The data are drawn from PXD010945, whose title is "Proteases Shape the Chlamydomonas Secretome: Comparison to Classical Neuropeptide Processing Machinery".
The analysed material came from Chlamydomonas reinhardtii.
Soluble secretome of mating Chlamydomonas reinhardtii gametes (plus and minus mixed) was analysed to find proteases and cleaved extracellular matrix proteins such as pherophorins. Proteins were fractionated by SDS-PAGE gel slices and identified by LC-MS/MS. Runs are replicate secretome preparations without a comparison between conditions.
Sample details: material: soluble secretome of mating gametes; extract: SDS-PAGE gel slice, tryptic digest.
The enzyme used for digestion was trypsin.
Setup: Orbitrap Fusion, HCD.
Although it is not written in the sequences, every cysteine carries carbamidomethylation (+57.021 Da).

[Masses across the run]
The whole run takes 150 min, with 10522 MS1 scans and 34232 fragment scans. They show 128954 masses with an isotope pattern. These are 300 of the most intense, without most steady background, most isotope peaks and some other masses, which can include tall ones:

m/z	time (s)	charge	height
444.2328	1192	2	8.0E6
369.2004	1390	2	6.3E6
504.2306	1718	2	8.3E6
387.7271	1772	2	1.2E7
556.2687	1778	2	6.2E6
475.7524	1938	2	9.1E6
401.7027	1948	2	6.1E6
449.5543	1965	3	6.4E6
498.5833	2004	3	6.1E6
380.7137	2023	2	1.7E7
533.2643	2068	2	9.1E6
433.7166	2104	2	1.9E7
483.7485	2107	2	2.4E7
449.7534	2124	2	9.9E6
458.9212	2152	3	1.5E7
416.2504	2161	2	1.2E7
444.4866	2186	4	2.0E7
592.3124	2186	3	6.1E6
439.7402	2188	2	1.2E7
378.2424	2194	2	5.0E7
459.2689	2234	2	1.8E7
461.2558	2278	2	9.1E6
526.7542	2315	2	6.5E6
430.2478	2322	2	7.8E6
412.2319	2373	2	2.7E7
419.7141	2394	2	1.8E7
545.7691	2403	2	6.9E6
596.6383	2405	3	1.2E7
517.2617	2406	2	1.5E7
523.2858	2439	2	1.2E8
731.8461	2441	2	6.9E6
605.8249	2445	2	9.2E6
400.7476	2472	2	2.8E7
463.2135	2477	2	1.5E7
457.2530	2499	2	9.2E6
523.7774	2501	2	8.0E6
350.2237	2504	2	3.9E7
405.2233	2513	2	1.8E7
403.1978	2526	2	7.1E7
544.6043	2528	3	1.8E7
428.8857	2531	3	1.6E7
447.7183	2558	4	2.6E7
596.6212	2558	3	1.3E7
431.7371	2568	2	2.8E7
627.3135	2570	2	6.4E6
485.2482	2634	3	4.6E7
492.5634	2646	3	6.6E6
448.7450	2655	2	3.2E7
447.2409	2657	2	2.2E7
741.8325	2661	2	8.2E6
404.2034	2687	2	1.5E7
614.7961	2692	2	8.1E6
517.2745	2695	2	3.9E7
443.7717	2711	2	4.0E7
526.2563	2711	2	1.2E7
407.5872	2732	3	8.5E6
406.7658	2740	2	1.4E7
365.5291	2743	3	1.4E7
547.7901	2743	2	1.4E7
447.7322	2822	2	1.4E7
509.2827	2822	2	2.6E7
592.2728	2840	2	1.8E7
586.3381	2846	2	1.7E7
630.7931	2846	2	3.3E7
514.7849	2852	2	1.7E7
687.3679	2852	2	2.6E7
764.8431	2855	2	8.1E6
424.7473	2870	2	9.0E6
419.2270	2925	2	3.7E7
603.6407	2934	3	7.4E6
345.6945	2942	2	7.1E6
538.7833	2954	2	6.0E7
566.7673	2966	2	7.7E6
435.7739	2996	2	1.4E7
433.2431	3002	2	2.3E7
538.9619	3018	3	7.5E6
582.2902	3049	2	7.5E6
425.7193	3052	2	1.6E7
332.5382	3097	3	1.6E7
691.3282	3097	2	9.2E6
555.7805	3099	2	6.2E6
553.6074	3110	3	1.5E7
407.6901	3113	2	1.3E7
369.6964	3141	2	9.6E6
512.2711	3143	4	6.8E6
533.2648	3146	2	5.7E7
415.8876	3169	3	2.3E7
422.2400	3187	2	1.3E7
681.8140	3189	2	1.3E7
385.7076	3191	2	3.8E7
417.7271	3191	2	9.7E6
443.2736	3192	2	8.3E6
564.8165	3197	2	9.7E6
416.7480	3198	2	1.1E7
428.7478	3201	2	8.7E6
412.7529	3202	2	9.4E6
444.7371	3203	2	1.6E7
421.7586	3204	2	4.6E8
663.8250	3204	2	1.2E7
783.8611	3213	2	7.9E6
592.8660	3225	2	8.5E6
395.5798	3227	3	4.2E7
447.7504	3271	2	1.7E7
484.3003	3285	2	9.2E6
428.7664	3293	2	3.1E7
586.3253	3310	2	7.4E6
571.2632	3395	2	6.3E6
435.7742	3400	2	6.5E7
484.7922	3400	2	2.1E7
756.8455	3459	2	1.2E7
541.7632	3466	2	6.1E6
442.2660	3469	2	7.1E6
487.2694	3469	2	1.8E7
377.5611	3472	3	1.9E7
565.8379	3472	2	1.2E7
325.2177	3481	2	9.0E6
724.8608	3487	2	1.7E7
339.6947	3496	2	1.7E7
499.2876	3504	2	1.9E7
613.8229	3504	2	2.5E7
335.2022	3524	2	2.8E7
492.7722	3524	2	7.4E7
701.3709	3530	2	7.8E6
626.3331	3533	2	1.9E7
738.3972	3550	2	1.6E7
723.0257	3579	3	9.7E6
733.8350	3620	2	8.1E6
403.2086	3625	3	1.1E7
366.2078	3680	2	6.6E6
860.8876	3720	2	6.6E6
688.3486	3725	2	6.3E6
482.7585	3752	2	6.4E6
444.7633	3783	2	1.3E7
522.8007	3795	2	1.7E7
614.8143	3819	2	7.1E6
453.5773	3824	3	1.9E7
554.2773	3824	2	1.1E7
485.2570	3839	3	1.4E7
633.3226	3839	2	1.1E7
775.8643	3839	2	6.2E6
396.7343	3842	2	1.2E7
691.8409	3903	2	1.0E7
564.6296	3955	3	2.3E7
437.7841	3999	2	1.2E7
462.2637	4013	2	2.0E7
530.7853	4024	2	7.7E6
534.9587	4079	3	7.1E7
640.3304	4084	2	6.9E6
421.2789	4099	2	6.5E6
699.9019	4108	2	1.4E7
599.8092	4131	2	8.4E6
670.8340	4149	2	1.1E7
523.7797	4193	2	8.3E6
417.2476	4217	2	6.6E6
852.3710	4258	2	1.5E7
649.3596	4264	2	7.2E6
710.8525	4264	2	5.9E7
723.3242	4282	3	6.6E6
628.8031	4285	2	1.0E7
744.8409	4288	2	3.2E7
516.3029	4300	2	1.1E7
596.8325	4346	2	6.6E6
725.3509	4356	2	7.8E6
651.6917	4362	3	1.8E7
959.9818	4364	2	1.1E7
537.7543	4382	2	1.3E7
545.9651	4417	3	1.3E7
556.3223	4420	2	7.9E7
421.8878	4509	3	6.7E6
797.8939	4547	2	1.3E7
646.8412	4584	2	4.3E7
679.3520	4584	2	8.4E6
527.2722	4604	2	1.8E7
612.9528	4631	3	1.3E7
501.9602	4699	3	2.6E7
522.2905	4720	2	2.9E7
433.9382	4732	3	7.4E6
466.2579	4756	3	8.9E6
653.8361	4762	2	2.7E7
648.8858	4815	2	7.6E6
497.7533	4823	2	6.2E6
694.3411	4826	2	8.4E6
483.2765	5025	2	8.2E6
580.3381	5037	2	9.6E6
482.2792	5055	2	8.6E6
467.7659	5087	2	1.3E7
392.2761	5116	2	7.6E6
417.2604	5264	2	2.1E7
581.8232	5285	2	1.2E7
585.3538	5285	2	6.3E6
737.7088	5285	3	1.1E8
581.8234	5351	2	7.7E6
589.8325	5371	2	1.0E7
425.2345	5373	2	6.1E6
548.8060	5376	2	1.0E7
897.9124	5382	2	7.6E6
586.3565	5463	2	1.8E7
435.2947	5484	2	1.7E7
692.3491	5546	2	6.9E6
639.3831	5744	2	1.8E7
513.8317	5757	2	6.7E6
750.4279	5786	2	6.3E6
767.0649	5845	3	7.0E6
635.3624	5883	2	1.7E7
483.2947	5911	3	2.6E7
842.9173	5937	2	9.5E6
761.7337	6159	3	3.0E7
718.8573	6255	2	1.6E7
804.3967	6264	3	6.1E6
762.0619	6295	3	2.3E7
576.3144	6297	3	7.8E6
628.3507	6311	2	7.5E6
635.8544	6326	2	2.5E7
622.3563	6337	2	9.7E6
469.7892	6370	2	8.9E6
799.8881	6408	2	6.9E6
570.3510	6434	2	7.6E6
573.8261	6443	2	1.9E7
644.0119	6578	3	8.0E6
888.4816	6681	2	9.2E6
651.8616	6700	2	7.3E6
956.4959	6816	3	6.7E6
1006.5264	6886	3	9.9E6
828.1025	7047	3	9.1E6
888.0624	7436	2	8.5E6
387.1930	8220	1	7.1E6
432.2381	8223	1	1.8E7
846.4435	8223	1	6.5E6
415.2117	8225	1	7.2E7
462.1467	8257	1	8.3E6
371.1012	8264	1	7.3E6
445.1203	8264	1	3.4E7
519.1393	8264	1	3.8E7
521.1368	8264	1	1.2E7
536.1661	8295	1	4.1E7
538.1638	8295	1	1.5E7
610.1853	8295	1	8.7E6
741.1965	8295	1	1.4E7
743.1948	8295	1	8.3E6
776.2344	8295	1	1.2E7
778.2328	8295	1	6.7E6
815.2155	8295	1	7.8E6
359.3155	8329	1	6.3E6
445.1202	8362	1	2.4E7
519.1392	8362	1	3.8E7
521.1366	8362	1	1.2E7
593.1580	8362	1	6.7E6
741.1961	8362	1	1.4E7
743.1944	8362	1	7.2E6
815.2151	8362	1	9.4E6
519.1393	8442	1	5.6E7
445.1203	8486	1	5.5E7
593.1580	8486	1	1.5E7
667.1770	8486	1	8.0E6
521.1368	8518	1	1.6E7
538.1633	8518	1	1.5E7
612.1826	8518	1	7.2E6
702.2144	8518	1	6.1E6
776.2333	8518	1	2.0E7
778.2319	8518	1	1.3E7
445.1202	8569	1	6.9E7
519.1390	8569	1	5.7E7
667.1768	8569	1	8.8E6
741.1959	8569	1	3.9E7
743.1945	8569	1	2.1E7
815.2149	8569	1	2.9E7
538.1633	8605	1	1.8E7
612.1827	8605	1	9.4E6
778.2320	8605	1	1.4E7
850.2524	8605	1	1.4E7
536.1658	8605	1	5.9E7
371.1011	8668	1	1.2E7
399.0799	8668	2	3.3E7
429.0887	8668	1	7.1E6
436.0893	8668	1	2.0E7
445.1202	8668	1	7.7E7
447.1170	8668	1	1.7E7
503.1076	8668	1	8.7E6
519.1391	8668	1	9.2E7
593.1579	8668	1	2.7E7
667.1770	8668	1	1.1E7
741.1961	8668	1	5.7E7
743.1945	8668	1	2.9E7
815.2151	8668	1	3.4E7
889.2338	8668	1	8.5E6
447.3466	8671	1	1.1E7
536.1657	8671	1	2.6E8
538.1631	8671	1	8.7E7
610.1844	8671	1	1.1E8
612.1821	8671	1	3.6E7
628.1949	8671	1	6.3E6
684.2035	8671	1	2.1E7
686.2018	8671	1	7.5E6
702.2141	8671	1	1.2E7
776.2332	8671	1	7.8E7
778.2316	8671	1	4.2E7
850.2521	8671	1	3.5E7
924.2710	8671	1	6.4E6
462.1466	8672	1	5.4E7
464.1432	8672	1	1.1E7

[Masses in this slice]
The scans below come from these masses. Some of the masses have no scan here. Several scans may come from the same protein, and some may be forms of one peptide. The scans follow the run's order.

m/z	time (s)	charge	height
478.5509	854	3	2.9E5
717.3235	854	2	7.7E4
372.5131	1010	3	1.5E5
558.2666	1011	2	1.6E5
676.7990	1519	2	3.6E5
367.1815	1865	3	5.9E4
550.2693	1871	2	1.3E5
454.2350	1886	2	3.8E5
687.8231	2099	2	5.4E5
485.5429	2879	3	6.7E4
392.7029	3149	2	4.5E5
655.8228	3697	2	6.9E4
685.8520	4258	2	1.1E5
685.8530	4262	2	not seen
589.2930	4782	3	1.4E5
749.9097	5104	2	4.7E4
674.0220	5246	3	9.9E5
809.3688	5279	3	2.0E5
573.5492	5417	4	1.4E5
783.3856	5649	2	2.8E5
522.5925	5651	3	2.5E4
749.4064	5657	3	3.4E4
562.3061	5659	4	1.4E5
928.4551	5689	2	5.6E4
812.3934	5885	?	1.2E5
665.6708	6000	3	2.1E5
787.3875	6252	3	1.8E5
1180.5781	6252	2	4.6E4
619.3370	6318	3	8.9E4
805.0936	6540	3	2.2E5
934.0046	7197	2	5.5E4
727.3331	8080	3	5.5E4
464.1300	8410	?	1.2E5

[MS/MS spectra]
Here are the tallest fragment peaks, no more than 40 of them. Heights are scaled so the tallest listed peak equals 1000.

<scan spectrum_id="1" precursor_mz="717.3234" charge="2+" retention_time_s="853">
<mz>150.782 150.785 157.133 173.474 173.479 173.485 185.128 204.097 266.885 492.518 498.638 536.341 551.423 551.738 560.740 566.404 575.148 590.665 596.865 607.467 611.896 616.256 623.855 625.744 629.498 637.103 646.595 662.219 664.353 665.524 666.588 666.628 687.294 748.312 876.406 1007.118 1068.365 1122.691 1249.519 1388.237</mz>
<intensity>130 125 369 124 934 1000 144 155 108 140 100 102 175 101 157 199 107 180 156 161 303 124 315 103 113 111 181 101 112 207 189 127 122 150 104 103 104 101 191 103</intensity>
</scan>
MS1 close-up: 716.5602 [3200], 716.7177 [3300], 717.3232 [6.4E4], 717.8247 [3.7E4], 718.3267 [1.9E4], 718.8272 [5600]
Matches:
1. ALEDEKDKDGEGQ (good)
Peaks accounted for: 204.097 -> y_2 | 748.312 -> y_7 | 876.406 -> y_8 | 560.740 -> y_10(2+) | 1249.519 -> y_11 | 185.128 -> b_2 | 616.256 -> y_6-17 | 551.738 -> y_10-18(2+) | 157.133 -> a_2

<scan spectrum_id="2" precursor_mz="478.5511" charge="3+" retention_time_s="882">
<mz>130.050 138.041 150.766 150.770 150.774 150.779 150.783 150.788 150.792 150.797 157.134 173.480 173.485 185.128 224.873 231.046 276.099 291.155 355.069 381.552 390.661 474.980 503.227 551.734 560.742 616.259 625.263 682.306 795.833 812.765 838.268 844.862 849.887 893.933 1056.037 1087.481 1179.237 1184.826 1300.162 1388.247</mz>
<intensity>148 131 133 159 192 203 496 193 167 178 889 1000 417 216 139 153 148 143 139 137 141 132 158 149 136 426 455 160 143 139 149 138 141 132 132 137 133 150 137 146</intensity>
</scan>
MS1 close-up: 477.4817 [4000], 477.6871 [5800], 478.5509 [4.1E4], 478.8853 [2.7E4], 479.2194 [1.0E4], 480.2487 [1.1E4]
Matches:
1. ALEDEKDKDGEGQ (good)
Peaks accounted for: 503.227 -> y_9(2+) | 560.742 -> y_10(2+) | 625.263 -> y_11(2+) | 185.128 -> b_2 | 130.050 -> y_1-17 | 616.259 -> y_6-17 | 551.734 -> y_10-18(2+) | 157.134 -> a_2

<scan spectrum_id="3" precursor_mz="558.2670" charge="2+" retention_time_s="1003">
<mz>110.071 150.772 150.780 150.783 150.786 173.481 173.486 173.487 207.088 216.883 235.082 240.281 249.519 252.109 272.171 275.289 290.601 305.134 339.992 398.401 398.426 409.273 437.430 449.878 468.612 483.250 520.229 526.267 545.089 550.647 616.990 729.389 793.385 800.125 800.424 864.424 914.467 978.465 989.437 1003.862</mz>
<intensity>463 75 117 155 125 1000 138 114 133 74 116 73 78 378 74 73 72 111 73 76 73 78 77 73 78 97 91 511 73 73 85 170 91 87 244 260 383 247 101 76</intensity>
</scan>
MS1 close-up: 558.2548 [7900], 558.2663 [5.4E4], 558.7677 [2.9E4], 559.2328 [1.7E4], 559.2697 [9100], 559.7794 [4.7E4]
Matches:
1. HNASAM[+15.9949]EIAR (good)
Peaks accounted for: 793.385 -> y_7 | 864.424 -> y_8 | 978.465 -> y_9 | 252.109 -> b_2 | 729.389 -> y_7-64 | 800.424 -> y_8-64 | 914.467 -> y_9-64 | 235.082 -> b_2-17 | 305.134 -> b_3-18 | 526.267 -> p-64(2+) | 110.071 -> Imm-H

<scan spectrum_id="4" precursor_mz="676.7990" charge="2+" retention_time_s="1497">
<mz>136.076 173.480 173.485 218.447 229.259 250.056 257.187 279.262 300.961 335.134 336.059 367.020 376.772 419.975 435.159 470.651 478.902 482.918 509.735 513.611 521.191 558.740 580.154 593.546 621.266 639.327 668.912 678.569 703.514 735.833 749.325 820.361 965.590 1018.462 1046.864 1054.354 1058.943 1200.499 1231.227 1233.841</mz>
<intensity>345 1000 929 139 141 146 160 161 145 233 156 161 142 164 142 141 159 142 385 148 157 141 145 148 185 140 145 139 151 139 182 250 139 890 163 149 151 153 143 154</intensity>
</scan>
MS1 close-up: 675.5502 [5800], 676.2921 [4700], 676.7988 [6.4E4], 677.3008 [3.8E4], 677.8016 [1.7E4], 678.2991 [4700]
Matches:
1. YGNPTAQACENK (good)
Peaks accounted for: 621.266 -> y_5 | 749.325 -> y_6 | 820.361 -> y_7 | 1018.462 -> y_9 | 509.735 -> y_9(2+) | 335.134 -> b_3 | 136.076 -> Imm-Y

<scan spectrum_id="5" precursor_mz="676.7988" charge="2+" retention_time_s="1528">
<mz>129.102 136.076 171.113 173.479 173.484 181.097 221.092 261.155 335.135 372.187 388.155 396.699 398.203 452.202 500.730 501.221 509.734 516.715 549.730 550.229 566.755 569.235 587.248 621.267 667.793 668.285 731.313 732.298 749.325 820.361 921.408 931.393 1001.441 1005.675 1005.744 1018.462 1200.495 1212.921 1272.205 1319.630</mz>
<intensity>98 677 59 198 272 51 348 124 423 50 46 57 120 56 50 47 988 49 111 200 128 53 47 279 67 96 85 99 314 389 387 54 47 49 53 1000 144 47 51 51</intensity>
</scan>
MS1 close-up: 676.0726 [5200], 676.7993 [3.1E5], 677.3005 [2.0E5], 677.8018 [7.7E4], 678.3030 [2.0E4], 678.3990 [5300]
Same precursor as scan 4. Shared peaks include scan 4's b_3, y_5, y_6, y_7, y_9 and y_9(2+).
Matches:
1. YGNPTAQACENK (firm)
Peaks accounted for: 261.155 -> y_2 | 550.229 -> y_4 | 621.267 -> y_5 | 749.325 -> y_6 | 820.361 -> y_7 | 921.408 -> y_8 | 1018.462 -> y_9 | 509.734 -> y_9(2+) | 566.755 -> y_10(2+) | 221.092 -> b_2 | 335.135 -> b_3 | 129.102 -> y_1-18 | 372.187 -> y_3-18 | 731.313 -> y_6-18 | 732.298 -> y_6-17 | 452.202 -> y_8-18(2+) | 1001.441 -> y_9-17 | 500.730 -> y_9-18(2+) | 501.221 -> y_9-17(2+) | 587.248 -> b_6-17 | 667.793 -> p-18(2+) | 668.285 -> p-17(2+) | 398.203 -> internal-PTAQ | 136.076 -> Imm-Y

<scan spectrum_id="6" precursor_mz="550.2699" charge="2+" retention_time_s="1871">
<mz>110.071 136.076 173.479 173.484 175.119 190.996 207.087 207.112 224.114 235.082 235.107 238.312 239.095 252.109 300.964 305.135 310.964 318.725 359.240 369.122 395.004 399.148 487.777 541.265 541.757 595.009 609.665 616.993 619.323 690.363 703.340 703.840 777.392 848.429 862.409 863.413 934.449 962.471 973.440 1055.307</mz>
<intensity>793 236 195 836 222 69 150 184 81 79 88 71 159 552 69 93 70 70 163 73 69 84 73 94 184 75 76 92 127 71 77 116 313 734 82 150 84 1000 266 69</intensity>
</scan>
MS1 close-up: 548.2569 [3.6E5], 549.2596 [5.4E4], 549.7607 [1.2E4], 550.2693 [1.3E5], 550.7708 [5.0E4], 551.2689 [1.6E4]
Against scan 3, the neutral mass is about 15.99 Da lighter. Recurring here: that scan's b_2. Moved by the same mass: scan 3's y_7 to 777.392, y_8 to 848.429, y_9 to 962.471.
Matches:
1. HNASAMEIAR (firm)
Peaks accounted for: 175.119 -> y_1 | 359.240 -> y_3 | 619.323 -> y_5 | 690.363 -> y_6 | 777.392 -> y_7 | 848.429 -> y_8 | 962.471 -> y_9 | 252.109 -> b_2 | 235.082 -> b_2-17 | 305.135 -> b_3-18 | 224.114 -> a_2 | 541.265 -> p-18(2+) | 541.757 -> p-17(2+) | 110.071 -> Imm-H

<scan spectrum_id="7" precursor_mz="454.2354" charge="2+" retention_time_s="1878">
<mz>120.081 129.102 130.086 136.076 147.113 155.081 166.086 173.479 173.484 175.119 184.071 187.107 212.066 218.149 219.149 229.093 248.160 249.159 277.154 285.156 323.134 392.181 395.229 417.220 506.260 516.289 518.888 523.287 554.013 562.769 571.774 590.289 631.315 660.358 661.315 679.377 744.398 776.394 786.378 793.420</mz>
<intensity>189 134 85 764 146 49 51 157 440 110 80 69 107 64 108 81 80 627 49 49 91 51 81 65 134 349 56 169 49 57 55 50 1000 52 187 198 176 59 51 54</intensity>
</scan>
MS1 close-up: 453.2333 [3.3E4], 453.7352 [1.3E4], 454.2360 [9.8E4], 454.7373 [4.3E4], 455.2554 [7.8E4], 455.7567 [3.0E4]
Matches:
1. NNGVQFTK (firm)
Peaks accounted for: 147.113 -> y_1 | 248.160 -> y_2 | 395.229 -> y_3 | 523.287 -> y_4 | 679.377 -> y_6 | 793.420 -> y_7 | 229.093 -> b_2 | 129.102 -> y_1-18 | 130.086 -> y_1-17 | 506.260 -> y_4-17 | 776.394 -> y_7-17 | 212.066 -> b_2-17 | 285.156 -> internal-GVQ | 120.081 -> Imm-F

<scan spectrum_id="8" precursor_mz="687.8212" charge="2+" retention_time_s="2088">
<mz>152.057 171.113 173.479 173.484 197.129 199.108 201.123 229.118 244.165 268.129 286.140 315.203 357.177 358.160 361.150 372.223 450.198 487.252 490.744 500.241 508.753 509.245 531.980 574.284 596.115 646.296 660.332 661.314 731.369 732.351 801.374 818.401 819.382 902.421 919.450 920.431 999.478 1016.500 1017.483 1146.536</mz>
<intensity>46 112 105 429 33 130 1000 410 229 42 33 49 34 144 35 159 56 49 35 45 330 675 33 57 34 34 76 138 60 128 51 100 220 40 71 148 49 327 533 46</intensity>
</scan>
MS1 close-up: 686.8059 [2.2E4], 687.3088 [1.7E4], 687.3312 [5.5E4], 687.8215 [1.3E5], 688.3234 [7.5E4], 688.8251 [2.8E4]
Matches:
1. DLEPTSASSN[+0.9840]GAPK (firm)
Peaks accounted for: 244.165 -> y_2 | 315.203 -> y_3 | 372.223 -> y_4 | 487.252 -> y_5 | 574.284 -> y_6 | 661.314 -> y_7 | 732.351 -> y_8 | 819.382 -> y_9 | 920.431 -> y_10 | 1017.483 -> y_11 | 509.245 -> y_11(2+) | 1146.536 -> y_12 | 229.118 -> b_2 | 358.160 -> b_3 | 902.421 -> y_10-18 | 999.478 -> y_11-18 | 500.241 -> y_11-18(2+) | 201.123 -> a_2 | 171.113 -> internal-PT-28 | 199.108 -> internal-PT | 268.129 -> internal-PTS-18 | 286.140 -> internal-PTS | 357.177 -> internal-PTSA

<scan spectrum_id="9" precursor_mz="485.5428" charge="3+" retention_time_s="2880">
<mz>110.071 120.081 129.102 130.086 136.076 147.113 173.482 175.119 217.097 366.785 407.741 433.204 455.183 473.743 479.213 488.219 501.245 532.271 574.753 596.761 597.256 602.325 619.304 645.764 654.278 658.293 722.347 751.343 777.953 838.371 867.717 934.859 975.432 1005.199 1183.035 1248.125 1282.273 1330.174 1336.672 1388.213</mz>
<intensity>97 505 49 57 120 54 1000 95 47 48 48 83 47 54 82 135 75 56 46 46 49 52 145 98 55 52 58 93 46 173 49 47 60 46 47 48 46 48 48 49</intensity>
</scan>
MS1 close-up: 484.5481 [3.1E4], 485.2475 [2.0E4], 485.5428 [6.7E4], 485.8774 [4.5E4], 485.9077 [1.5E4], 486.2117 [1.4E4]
Matches:
1. FNSMHSSYYYR (firm)
Peaks accounted for: 175.119 -> y_1 | 501.245 -> y_3 | 751.343 -> y_5 | 838.371 -> y_6 | 975.432 -> y_7 | 488.219 -> y_7(2+) | 597.256 -> y_9(2+) | 654.278 -> y_10(2+) | 479.213 -> y_7-18(2+) | 645.764 -> y_10-17(2+) | 110.071 -> Imm-H | 120.081 -> Imm-F | 136.076 -> Imm-Y

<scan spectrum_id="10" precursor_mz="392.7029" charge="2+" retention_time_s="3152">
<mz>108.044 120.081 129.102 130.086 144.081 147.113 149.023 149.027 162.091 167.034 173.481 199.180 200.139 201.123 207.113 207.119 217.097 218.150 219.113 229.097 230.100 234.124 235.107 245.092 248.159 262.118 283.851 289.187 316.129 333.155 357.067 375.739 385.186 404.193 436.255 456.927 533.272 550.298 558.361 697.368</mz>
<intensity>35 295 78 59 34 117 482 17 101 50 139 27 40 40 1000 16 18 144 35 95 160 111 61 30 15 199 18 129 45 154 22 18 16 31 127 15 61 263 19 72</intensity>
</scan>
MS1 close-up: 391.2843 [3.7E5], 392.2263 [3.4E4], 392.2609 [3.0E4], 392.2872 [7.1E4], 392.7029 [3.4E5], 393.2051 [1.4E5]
Matches:
1. SFNFAAK (firm)
Peaks accounted for: 147.113 -> y_1 | 218.150 -> y_2 | 289.187 -> y_3 | 436.255 -> y_4 | 550.298 -> y_5 | 697.368 -> y_6 | 235.107 -> b_2 | 129.102 -> y_1-18 | 130.086 -> y_1-17 | 200.139 -> y_2-18 | 201.123 -> y_2-17 | 533.272 -> y_5-17 | 217.097 -> b_2-18 | 207.113 -> a_2 | 219.113 -> internal-FA | 234.124 -> internal-FN-28 | 262.118 -> internal-FN | 333.155 -> internal-NFA | 404.193 -> internal-NFAA | 120.081 -> Imm-F

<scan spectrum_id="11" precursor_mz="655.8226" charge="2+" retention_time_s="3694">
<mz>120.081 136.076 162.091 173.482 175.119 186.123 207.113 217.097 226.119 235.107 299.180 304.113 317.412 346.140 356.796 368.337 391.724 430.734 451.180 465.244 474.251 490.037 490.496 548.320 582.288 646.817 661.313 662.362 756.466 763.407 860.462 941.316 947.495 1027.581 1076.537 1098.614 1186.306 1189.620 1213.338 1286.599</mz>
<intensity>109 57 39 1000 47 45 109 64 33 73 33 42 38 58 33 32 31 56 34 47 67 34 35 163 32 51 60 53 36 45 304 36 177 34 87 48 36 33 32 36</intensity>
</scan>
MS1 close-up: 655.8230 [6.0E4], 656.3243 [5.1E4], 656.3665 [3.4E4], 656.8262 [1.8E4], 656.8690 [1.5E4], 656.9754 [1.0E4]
Matches:
1. FSESPTNPYLR (firm)
Peaks accounted for: 175.119 -> y_1 | 548.320 -> y_4 | 662.362 -> y_5 | 763.407 -> y_6 | 860.462 -> y_7 | 430.734 -> y_7(2+) | 947.495 -> y_8 | 474.251 -> y_8(2+) | 1076.537 -> y_9 | 582.288 -> y_10(2+) | 235.107 -> b_2 | 451.180 -> b_4 | 465.244 -> y_8-18(2+) | 217.097 -> b_2-18 | 346.140 -> b_3-18 | 207.113 -> a_2 | 646.817 -> p-18(2+) | 304.113 -> internal-SES | 120.081 -> Imm-F | 136.076 -> Imm-Y

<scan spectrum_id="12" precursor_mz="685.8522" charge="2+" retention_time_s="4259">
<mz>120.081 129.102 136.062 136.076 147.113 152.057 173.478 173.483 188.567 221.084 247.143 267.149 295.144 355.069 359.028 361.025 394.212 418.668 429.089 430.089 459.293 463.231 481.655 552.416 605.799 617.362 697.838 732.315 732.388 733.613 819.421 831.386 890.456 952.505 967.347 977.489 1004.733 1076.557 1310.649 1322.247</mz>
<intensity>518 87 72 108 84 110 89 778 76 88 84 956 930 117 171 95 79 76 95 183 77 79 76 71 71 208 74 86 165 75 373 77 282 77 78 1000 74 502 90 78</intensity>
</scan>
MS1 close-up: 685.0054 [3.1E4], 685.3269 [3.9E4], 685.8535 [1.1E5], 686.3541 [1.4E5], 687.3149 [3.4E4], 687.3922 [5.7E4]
Matches:
1. FFVSASDGTNVVK (firm)
Peaks accounted for: 147.113 -> y_1 | 459.293 -> y_4 | 617.362 -> y_6 | 732.388 -> y_7 | 819.421 -> y_8 | 890.456 -> y_9 | 977.489 -> y_10 | 1076.557 -> y_11 | 295.144 -> b_2 | 394.212 -> b_3 | 129.102 -> y_1-18 | 463.231 -> b_4-18 | 267.149 -> a_2 | 247.143 -> internal-FV | 120.081 -> Imm-F

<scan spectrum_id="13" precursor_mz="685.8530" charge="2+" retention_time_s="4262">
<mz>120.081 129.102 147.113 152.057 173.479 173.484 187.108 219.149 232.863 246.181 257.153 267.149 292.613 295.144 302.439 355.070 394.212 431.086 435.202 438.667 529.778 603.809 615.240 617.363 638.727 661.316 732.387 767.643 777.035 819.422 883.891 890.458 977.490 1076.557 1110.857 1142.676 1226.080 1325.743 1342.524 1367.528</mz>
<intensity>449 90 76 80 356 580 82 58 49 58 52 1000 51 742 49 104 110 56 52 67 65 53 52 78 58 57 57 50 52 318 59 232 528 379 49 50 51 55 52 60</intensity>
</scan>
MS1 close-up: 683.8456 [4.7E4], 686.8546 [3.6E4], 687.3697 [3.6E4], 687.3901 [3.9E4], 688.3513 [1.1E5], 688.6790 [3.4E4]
Same precursor as scan 12 and at about the same time. Recurring here: scan 12's b_3, y_1, y_6, y_7, y_8, y_9, y_10 and y_11.
Matches:
1. FFVSASDGTNVVK (firm)
Peaks accounted for: 147.113 -> y_1 | 246.181 -> y_2 | 617.363 -> y_6 | 732.387 -> y_7 | 819.422 -> y_8 | 890.458 -> y_9 | 977.490 -> y_10 | 1076.557 -> y_11 | 295.144 -> b_2 | 394.212 -> b_3 | 129.102 -> y_1-18 | 529.778 -> y_11-18(2+) | 603.809 -> y_12-17(2+) | 267.149 -> a_2 | 187.108 -> internal-VS | 120.081 -> Imm-F

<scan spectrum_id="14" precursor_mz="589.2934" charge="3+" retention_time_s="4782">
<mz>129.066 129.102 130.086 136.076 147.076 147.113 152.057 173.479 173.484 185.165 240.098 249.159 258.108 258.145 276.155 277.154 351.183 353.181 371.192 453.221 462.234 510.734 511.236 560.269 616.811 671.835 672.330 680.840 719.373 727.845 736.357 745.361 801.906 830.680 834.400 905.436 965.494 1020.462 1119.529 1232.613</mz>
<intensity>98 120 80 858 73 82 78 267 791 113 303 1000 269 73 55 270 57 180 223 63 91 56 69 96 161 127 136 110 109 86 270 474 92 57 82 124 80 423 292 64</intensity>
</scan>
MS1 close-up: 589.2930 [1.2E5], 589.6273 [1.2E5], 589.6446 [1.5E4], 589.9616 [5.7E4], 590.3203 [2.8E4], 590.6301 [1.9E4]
Matches:
1. YIEQLVDADEKWEK (firm)
Peaks accounted for: 147.113 -> y_1 | 276.155 -> y_2 | 462.234 -> y_3 | 719.373 -> y_5 | 834.400 -> y_6 | 905.436 -> y_7 | 453.221 -> y_7(2+) | 1020.462 -> y_8 | 510.734 -> y_8(2+) | 1119.529 -> y_9 | 560.269 -> y_9(2+) | 1232.613 -> y_10 | 616.811 -> y_10(2+) | 680.840 -> y_11(2+) | 745.361 -> y_12(2+) | 801.906 -> y_13(2+) | 277.154 -> b_2 | 129.102 -> y_1-18 | 130.086 -> y_1-17 | 258.145 -> y_2-18 | 351.183 -> y_5-18(2+) | 671.835 -> y_11-18(2+) | 672.330 -> y_11-17(2+) | 736.357 -> y_12-18(2+) | 249.159 -> a_2 | 240.098 -> internal-EQ-18 | 258.108 -> internal-EQ | 353.181 -> internal-IEQ-18 | 371.192 -> internal-IEQ | 136.076 -> Imm-Y | 511.236 -> y_8(2+) iso1

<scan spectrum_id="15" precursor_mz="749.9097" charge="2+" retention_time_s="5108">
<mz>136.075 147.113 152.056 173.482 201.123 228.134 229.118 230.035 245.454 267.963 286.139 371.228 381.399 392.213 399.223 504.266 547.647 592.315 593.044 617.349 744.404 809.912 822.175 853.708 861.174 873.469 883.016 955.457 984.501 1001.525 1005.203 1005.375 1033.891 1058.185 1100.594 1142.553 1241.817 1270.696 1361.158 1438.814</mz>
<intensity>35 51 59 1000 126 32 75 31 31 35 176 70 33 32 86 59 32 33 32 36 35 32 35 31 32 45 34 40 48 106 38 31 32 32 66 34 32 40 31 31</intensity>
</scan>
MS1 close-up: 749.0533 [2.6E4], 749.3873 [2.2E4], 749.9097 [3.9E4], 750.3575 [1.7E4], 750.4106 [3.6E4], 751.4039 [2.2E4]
Matches:
1. DLGLVQQQIDIEK (firm)
Peaks accounted for: 147.113 -> y_1 | 504.266 -> y_4 | 617.349 -> y_5 | 873.469 -> y_7 | 1001.525 -> y_8 | 1100.594 -> y_9 | 1270.696 -> y_11 | 229.118 -> b_2 | 286.139 -> b_3 | 399.223 -> b_4 | 371.228 -> y_3-18 | 984.501 -> y_8-17 | 201.123 -> a_2

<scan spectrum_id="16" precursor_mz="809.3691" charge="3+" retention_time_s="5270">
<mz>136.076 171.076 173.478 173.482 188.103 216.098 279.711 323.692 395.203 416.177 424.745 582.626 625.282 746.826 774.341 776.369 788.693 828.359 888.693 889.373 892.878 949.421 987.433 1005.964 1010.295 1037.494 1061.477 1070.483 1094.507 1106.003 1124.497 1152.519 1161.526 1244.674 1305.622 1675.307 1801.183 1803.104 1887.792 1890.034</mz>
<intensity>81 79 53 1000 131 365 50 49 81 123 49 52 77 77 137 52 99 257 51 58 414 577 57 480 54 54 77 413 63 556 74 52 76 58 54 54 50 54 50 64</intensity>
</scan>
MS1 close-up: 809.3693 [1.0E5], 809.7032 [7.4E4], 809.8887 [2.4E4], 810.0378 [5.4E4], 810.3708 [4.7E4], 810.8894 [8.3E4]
Matches:
1. NTAELIEYNEGRFDSYEYGR (firm)
Peaks accounted for: 395.203 -> y_3 | 774.341 -> y_6 | 889.373 -> y_7 | 625.282 -> y_10(2+) | 746.826 -> y_12(2+) | 828.359 -> y_13(2+) | 892.878 -> y_14(2+) | 949.421 -> y_15(2+) | 1005.964 -> y_16(2+) | 1070.483 -> y_17(2+) | 1106.003 -> y_18(2+) | 216.098 -> b_2 | 416.177 -> b_4 | 1061.477 -> y_17-18(2+) | 188.103 -> a_2 | 136.076 -> Imm-Y

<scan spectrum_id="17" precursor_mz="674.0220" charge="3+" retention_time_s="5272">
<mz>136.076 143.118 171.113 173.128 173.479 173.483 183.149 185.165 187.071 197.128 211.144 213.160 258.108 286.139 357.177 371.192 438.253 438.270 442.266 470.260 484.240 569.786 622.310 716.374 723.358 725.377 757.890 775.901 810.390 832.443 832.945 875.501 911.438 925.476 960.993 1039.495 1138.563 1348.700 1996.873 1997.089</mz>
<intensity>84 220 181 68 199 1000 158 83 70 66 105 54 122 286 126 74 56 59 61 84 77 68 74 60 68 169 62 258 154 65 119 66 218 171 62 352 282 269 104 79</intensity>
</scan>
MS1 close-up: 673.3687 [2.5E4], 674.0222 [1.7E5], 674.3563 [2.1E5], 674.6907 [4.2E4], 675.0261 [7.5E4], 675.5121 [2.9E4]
Matches:
1. VADALTTPIVQTSTYHFR (firm)
Peaks accounted for: 622.310 -> y_4 | 723.358 -> y_5 | 810.390 -> y_6 | 911.438 -> y_7 | 1039.495 -> y_8 | 1138.563 -> y_9 | 569.786 -> y_9(2+) | 1348.700 -> y_11 | 725.377 -> y_12(2+) | 775.901 -> y_13(2+) | 832.443 -> y_14(2+) | 925.476 -> y_16(2+) | 960.993 -> y_17(2+) | 171.113 -> b_2 | 286.139 -> b_3 | 357.177 -> b_4 | 470.260 -> b_5 | 716.374 -> y_12-18(2+) | 143.118 -> a_2 | 442.266 -> a_5 | 183.149 -> internal-PI-28 | 185.165 -> internal-IV-28 | 187.071 -> internal-AD | 211.144 -> internal-PI | 213.160 -> internal-IV | 258.108 -> internal-ADA | 371.192 -> internal-ADAL | 438.270 -> internal-PIVQ | 136.076 -> Imm-Y | 832.945 -> y_14(2+) iso1

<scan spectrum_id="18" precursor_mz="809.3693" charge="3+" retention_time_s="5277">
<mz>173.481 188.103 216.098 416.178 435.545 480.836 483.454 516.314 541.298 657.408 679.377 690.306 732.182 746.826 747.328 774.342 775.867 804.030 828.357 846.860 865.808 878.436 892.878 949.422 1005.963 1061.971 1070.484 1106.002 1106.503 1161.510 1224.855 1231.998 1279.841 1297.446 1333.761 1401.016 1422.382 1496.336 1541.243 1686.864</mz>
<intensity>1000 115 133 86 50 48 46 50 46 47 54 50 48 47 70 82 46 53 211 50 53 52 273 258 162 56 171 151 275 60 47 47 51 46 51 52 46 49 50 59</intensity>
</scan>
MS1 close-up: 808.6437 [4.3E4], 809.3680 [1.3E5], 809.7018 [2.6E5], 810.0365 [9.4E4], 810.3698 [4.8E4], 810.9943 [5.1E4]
The same precursor as scan 16 and at about the same time. Recurring here: scan 16's y_6, y_12(2+), y_13(2+), y_14(2+), y_15(2+), y_16(2+), y_17(2+) and y_18(2+).
Matches:
1. NTAELIEYNEGRFDSYEYGR (good)
Peaks accounted for: 774.342 -> y_6 | 746.826 -> y_12(2+) | 828.357 -> y_13(2+) | 892.878 -> y_14(2+) | 949.422 -> y_15(2+) | 1005.963 -> y_16(2+) | 1070.484 -> y_17(2+) | 1106.002 -> y_18(2+) | 216.098 -> b_2 | 416.178 -> b_4 | 1061.971 -> y_17-17(2+) | 188.103 -> a_2 | 747.328 -> y_12(2+) iso1 | 1106.503 -> y_18(2+) iso1

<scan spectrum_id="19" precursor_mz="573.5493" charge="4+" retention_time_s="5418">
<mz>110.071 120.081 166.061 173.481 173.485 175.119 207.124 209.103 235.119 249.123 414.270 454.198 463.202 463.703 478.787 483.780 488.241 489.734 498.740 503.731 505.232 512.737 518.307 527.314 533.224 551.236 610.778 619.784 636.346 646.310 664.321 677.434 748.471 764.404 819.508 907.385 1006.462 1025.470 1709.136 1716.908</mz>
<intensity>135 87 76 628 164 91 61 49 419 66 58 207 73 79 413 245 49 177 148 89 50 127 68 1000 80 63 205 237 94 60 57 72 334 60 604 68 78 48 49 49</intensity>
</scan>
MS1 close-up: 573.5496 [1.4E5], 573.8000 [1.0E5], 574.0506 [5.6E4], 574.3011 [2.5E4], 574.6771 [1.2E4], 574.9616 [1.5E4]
Matches:
1. EFHHIM[+15.9949]GGVVDPHAAYLLLR (firm)
Peaks accounted for: 175.119 -> y_1 | 677.434 -> y_5 | 748.471 -> y_6 | 819.508 -> y_7 | 478.787 -> y_8(2+) | 527.314 -> y_9(2+) | 551.236 -> b_4 | 664.321 -> b_5 | 463.202 -> b_8(2+) | 512.737 -> b_9(2+) | 619.784 -> b_11(2+) | 533.224 -> b_4-18 | 646.310 -> b_5-18 | 907.385 -> b_8-18 | 454.198 -> b_8-18(2+) | 1006.462 -> b_9-18 | 503.731 -> b_9-18(2+) | 610.778 -> b_11-18(2+) | 249.123 -> a_2 | 207.124 -> internal-PH-28 | 209.103 -> internal-HA | 235.119 -> internal-PH | 110.071 -> Imm-H | 120.081 -> Imm-F | 463.703 -> b_8(2+) iso1

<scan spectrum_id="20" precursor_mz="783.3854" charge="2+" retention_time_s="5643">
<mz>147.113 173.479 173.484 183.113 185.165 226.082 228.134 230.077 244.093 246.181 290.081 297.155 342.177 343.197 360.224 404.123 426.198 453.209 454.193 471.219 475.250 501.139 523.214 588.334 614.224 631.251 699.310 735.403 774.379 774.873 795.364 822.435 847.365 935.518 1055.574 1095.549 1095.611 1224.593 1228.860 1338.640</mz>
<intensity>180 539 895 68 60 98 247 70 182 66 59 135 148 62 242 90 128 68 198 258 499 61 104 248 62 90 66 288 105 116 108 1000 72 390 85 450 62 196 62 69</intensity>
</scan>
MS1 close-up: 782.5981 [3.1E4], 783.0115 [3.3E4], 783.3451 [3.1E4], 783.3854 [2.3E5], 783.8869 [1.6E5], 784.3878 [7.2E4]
Matches:
1. GGLNECISFIDNVK (firm)
Peaks accounted for: 147.113 -> y_1 | 246.181 -> y_2 | 360.224 -> y_3 | 475.250 -> y_4 | 588.334 -> y_5 | 735.403 -> y_6 | 822.435 -> y_7 | 935.518 -> y_8 | 1095.549 -> y_9 | 1224.593 -> y_10 | 1338.640 -> y_11 | 228.134 -> b_3 | 342.177 -> b_4 | 471.219 -> b_5 | 631.251 -> b_6 | 343.197 -> y_3-17 | 453.209 -> b_5-18 | 454.193 -> b_5-17 | 614.224 -> b_6-17 | 774.379 -> p-18(2+) | 774.873 -> p-17(2+) | 226.082 -> internal-NE-18 | 230.077 -> internal-DN | 244.093 -> internal-NE | 290.081 -> internal-EC | 404.123 -> internal-NEC

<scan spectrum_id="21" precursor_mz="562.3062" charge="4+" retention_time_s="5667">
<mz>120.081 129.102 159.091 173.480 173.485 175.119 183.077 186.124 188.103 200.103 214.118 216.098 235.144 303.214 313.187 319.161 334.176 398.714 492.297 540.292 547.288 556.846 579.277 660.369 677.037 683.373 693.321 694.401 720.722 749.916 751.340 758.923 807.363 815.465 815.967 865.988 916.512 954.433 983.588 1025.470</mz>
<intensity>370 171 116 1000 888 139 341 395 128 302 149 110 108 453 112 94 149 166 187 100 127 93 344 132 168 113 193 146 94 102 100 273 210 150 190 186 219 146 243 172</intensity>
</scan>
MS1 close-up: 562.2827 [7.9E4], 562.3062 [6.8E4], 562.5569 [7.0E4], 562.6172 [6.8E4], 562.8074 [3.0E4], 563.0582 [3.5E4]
Matches:
1. AQNTTTLEFEKPLLELDKR (firm)
Peaks accounted for: 175.119 -> y_1 | 303.214 -> y_2 | 660.369 -> y_5 | 983.588 -> y_8 | 492.297 -> y_8(2+) | 694.401 -> y_11(2+) | 758.923 -> y_12(2+) | 815.465 -> y_13(2+) | 865.988 -> y_14(2+) | 916.512 -> y_15(2+) | 200.103 -> b_2 | 749.916 -> y_12-18(2+) | 183.077 -> b_2-17 | 120.081 -> Imm-F | 815.967 -> y_13(2+) iso1
Another precursor seems to contribute: NVVYAIAFNNPYGDK/3 at m/z 562.28, with 214.118 -> b_2 | 313.187 -> b_3 | 319.161 -> y_3 | 547.288 -> b_5 | 579.277 -> y_5 | 693.321 -> y_6 | 807.363 -> y_7 | 954.433 -> y_8 | 1025.470 -> y_9

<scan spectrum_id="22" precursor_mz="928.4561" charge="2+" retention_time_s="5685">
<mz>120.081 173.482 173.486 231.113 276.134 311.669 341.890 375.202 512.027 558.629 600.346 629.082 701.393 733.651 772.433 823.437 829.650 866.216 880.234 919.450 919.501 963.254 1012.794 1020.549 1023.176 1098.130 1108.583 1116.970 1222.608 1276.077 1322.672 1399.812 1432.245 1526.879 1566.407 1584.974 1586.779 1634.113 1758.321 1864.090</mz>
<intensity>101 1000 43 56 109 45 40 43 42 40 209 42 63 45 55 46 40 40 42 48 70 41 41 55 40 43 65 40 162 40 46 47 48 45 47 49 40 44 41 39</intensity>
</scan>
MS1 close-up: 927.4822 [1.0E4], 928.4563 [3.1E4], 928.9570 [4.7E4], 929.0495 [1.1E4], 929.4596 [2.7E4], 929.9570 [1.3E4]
Matches:
1. GAFVCVDSTFATPINTR (firm)
Peaks accounted for: 600.346 -> y_5 | 701.393 -> y_6 | 772.433 -> y_7 | 919.501 -> y_8 | 1020.549 -> y_9 | 1222.608 -> y_11 | 276.134 -> b_3 | 375.202 -> b_4 | 919.450 -> p-18(2+) | 120.081 -> Imm-F

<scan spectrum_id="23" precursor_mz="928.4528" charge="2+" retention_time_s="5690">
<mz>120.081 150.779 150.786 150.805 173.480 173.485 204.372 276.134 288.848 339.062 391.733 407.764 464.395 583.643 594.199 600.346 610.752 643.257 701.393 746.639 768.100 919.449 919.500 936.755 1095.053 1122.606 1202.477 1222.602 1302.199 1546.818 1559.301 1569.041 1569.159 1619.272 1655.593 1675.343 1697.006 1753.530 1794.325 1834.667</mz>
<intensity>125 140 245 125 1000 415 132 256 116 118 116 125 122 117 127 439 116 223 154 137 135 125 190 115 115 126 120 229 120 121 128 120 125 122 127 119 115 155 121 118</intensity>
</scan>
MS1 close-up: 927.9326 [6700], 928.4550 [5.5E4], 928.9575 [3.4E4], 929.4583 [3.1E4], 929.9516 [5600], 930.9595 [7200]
The same precursor as scan 22 and at about the same time. The peaks in common include scan 22's b_3, y_5, y_6, y_8 and y_11.
Matches:
1. GAFVCVDSTFATPINTR (good)
Peaks accounted for: 600.346 -> y_5 | 701.393 -> y_6 | 919.500 -> y_8 | 1222.602 -> y_11 | 276.134 -> b_3 | 919.449 -> p-18(2+) | 120.081 -> Imm-F

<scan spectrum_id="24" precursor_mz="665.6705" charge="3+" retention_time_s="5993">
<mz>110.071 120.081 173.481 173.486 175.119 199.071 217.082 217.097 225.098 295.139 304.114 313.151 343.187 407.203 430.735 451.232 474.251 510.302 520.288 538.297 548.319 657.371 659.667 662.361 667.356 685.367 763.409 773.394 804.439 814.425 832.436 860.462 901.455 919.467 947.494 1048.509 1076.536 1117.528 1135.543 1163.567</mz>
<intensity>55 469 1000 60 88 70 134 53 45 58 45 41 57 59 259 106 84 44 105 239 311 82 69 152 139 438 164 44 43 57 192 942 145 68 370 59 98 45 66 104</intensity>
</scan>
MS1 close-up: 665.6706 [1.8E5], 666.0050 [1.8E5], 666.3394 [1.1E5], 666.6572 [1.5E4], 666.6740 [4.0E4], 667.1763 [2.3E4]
Compared with scan 11, the neutral mass is about 684.36 Da heavier. Recurring here: scan 11's y_4, y_5, y_6, y_7, y_7(2+), y_8, y_8(2+) and y_9. Moved by the same mass: scan 11's b_2 to 919.467 (b_8 here), b_4 to 1135.543 (b_10 here).
Matches:
1. HSVTLFFSESPTNPYLR (firm)
Peaks accounted for: 175.119 -> y_1 | 548.319 -> y_4 | 662.361 -> y_5 | 763.409 -> y_6 | 860.462 -> y_7 | 430.735 -> y_7(2+) | 947.494 -> y_8 | 474.251 -> y_8(2+) | 1076.536 -> y_9 | 1163.567 -> y_10 | 225.098 -> b_2 | 538.297 -> b_5 | 685.367 -> b_6 | 343.187 -> b_6(2+) | 832.436 -> b_7 | 919.467 -> b_8 | 1048.509 -> b_9 | 1135.543 -> b_10 | 407.203 -> b_4-18 | 520.288 -> b_5-18 | 667.356 -> b_6-18 | 814.425 -> b_7-18 | 901.455 -> b_8-18 | 451.232 -> b_8-18(2+) | 1117.528 -> b_10-18 | 510.302 -> a_5 | 657.371 -> a_6 | 804.439 -> a_7 | 659.667 -> p-18(3+) | 199.071 -> internal-SE-18 | 217.082 -> internal-SE | 295.139 -> internal-PTN-18 | 304.114 -> internal-SES | 313.151 -> internal-PTN | 110.071 -> Imm-H | 120.081 -> Imm-F

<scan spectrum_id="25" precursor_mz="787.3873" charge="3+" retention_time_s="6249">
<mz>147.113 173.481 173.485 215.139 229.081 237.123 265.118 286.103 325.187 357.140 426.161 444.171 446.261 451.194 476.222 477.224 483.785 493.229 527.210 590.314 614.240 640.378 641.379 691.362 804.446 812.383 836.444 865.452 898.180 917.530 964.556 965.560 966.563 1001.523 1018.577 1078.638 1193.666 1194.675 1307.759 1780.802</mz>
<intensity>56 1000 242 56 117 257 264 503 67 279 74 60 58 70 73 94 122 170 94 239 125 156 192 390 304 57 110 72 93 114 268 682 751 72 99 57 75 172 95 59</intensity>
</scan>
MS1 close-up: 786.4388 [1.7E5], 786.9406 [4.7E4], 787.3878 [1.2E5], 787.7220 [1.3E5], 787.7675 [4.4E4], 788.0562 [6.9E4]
Matches:
1. [+42.0106]-ADGASTSGPQGEELTLLTGSDAIK (firm)
Peaks accounted for: 147.113 -> y_1 | 446.261 -> y_4 | 590.314 -> y_6 | 691.362 -> y_7 | 804.446 -> y_8 | 917.530 -> y_9 | 1018.577 -> y_10 | 836.444 -> y_16(2+) | 229.081 -> b_2 | 286.103 -> b_3 | 357.140 -> b_4 | 444.171 -> b_5 | 426.161 -> b_5-18 | 527.210 -> b_6-18 | 614.240 -> b_7-18

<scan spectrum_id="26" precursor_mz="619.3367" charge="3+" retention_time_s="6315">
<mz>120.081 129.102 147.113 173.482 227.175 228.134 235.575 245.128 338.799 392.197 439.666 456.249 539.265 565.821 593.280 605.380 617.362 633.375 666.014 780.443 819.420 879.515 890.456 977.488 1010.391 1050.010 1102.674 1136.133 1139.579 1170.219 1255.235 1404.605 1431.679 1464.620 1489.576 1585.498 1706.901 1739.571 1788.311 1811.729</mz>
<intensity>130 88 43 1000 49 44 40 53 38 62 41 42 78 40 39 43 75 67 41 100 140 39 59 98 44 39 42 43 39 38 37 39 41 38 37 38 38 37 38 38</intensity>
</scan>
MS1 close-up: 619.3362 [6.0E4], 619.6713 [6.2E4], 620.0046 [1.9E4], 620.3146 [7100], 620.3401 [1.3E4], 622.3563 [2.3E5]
Against scan 13, the neutral mass is about 485.30 Da heavier. The peaks in common include scan 13's y_1, y_6, y_8, y_9 and y_10. Moved by the same mass: that scan's b_2 to 780.443 (b_6 here), b_3 to 879.515 (b_7 here).
Matches:
1. KLPFFFVSASDGTNVVK (good)
Peaks accounted for: 147.113 -> y_1 | 617.362 -> y_6 | 819.420 -> y_8 | 890.456 -> y_9 | 977.488 -> y_10 | 633.375 -> b_5 | 780.443 -> b_6 | 879.515 -> b_7 | 129.102 -> y_1-18 | 605.380 -> a_5 | 392.197 -> internal-PFF | 539.265 -> internal-PFFF | 120.081 -> Imm-F

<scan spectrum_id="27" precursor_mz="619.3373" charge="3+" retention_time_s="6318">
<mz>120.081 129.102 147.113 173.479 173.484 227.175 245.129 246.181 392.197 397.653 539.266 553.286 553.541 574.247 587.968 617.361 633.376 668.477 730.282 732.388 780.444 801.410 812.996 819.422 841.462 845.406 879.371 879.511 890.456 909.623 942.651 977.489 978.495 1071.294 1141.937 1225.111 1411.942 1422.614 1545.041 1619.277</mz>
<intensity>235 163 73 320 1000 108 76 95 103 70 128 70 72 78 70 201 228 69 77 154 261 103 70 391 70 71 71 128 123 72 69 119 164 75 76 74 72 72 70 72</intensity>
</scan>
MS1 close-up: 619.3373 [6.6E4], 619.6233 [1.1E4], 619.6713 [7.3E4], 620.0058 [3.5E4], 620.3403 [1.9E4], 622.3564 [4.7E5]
The same precursor as scan 26 and at about the same time. Recurring here: that scan's b_5, b_6, b_7, y_1, y_6, y_8, y_9 and y_10.
Matches:
1. KLPFFFVSASDGTNVVK (firm)
Peaks accounted for: 147.113 -> y_1 | 246.181 -> y_2 | 617.361 -> y_6 | 732.388 -> y_7 | 819.422 -> y_8 | 890.456 -> y_9 | 977.489 -> y_10 | 633.376 -> b_5 | 780.444 -> b_6 | 879.511 -> b_7 | 129.102 -> y_1-18 | 801.410 -> y_8-18 | 392.197 -> internal-PFF | 539.266 -> internal-PFFF | 120.081 -> Imm-F

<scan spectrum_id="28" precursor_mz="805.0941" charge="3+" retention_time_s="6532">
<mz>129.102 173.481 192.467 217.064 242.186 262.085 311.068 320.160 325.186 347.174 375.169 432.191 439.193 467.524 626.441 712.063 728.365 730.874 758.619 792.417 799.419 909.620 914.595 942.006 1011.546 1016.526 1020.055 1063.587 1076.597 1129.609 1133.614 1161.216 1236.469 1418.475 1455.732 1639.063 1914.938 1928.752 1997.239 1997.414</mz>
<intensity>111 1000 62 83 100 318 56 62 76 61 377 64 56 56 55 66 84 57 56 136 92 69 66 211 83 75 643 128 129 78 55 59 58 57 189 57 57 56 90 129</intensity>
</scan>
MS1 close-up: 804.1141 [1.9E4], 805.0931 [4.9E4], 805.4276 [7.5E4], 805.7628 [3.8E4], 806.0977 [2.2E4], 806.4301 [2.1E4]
Matches:
1. M[+15.9949]NIGVSVIKPNDLEALQEALDK (good)
Peaks accounted for: 1016.526 -> y_9 | 1129.609 -> y_10 | 1455.732 -> y_13 | 728.365 -> y_13(2+) | 792.417 -> y_14(2+) | 942.006 -> y_17(2+) | 1020.055 -> y_19(2+) | 1076.597 -> y_20(2+) | 1133.614 -> y_21(2+) | 262.085 -> b_2 | 375.169 -> b_3 | 432.191 -> b_4 | 799.419 -> b_15(2+) | 129.102 -> y_1-18 | 1011.546 -> y_19-17(2+) | 347.174 -> a_3 | 242.186 -> internal-IK

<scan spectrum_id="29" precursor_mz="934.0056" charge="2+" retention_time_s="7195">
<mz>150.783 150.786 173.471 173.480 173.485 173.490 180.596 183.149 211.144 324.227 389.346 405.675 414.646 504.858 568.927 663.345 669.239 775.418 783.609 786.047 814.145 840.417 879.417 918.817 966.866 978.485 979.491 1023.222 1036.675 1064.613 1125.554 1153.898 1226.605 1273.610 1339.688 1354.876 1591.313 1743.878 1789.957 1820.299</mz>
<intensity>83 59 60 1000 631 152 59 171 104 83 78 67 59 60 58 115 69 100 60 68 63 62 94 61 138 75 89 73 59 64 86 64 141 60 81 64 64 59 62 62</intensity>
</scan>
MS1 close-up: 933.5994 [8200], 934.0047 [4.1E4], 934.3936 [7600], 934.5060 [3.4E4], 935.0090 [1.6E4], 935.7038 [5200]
Matches:
1. FGLPIITFVDTPGAYAGK (good)
Peaks accounted for: 663.345 -> y_7 | 879.417 -> y_9 | 978.485 -> y_10 | 1125.554 -> y_11 | 1226.605 -> y_12 | 1339.688 -> y_13 | 775.418 -> y_15(2+) | 979.491 -> y_10 iso1

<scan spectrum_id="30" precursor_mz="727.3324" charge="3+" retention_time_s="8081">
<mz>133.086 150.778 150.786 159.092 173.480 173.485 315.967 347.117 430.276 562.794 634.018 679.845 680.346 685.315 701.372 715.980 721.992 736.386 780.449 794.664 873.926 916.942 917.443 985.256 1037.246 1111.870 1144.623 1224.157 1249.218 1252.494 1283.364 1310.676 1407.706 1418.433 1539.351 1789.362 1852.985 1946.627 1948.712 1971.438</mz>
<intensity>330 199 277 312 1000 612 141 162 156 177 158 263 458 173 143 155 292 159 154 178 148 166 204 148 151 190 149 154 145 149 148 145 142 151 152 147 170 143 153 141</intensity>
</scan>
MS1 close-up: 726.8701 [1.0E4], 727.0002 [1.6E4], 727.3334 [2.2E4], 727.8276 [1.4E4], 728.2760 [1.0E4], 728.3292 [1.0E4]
Matches: unassigned

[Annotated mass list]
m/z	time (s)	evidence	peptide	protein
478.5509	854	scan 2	ALEDEKDKDGEGQ	Uncharacterized protein (A8J6H1)
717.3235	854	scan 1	ALEDEKDKDGEGQ	Uncharacterized protein (A8J6H1)
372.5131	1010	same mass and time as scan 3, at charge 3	HNASAM[+15.9949]EIAR	plant cystathionine gamma-synthase (A8J355)
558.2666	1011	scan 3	HNASAM[+15.9949]EIAR	plant cystathionine gamma-synthase (A8J355)
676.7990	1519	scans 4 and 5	YGNPTAQACENK	plant cystathionine gamma-synthase (A8J355)
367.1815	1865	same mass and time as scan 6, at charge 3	HNASAMEIAR	plant cystathionine gamma-synthase (A8J355)
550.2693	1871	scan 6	HNASAMEIAR	plant cystathionine gamma-synthase (A8J355)
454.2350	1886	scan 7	NNGVQFTK	plant cystathionine gamma-synthase (A8J355)
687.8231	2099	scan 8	DLEPTSASSN[+0.9840]GAPK	plant cystathionine gamma-synthase (A8J355)
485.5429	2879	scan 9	FNSMHSSYYYR	Uncharacterized protein (A8J6H1)
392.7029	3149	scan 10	SFNFAAK	Uncharacterized protein (A8J6H1)
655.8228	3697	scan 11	FSESPTNPYLR	plant cystathionine gamma-synthase (A8J355)
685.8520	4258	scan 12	FFVSASDGTNVVK	Uncharacterized protein (A8J6H1)
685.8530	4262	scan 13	FFVSASDGTNVVK	Uncharacterized protein (A8J6H1)
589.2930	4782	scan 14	YIEQLVDADEKWEK	acetyl-CoA carboxytransferase (A8J646)
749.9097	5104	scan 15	DLGLVQQQIDIEK	DRC9
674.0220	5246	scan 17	VADALTTPIVQTSTYHFR	plant cystathionine gamma-synthase (A8J355)
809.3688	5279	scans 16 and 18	NTAELIEYNEGRFDSYEYGR	plant cystathionine gamma-synthase (A8J355)
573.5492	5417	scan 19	EFHHIM[+15.9949]GGVVDPHAAYLLLR	plant cystathionine gamma-synthase (A8J355)
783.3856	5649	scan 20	GGLNECISFIDNVK	plant cystathionine gamma-synthase (A8J355)
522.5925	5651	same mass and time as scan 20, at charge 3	GGLNECISFIDNVK	plant cystathionine gamma-synthase (A8J355)
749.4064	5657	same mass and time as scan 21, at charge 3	AQNTTTLEFEKPLLELDKR	acetyl-CoA carboxytransferase (A8J646)
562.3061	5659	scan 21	AQNTTTLEFEKPLLELDKR	acetyl-CoA carboxytransferase (A8J646)
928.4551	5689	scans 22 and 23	GAFVCVDSTFATPINTR	plant cystathionine gamma-synthase (A8J355)
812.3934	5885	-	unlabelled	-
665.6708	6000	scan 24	HSVTLFFSESPTNPYLR	plant cystathionine gamma-synthase (A8J355)
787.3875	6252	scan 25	[+42.0106]-ADGASTSGPQGEELTLLTGSDAIK	Uncharacterized protein (A8J6H1)
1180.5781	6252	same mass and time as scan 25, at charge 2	[+42.0106]-ADGASTSGPQGEELTLLTGSDAIK	Uncharacterized protein (A8J6H1)
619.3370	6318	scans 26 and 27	KLPFFFVSASDGTNVVK	Uncharacterized protein (A8J6H1)
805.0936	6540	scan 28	M[+15.9949]NIGVSVIKPNDLEALQEALDK	plant cystathionine gamma-synthase (A8J355)
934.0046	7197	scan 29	FGLPIITFVDTPGAYAGK	acetyl-CoA carboxytransferase (A8J646)
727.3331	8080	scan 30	unlabelled	-
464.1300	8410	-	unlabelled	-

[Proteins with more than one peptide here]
- Scans 1, 2, 9, 10, 12, 13, 25, 26 and 27: 6 peptides of Uncharacterized protein (CHLRE_17g722350v5, A8J6H1). These scans cover residues 2-25, 86-96, 148-154, 156-172 and 217-229 of its 229 residues.
- Scans 3, 4, 5, 6, 7, 8, 11, 16, 17, 18, 19, 20, 22, 23, 24 and 28: 12 peptides of plant cystathionine gamma-synthase (CHLRE_03g144627v5, A8J355). These scans cover residues 55-76, 93-142, 197-235, 250-266, 306-325, 337-346 and 388-401 of its 466 residues.
- Scans 14, 21 and 29: 3 peptides of acetyl-CoA carboxytransferase (CHLRE_12g519100v5, A8J646). These scans cover residues 67-85, 217-234 and 422-435 of its 498 residues.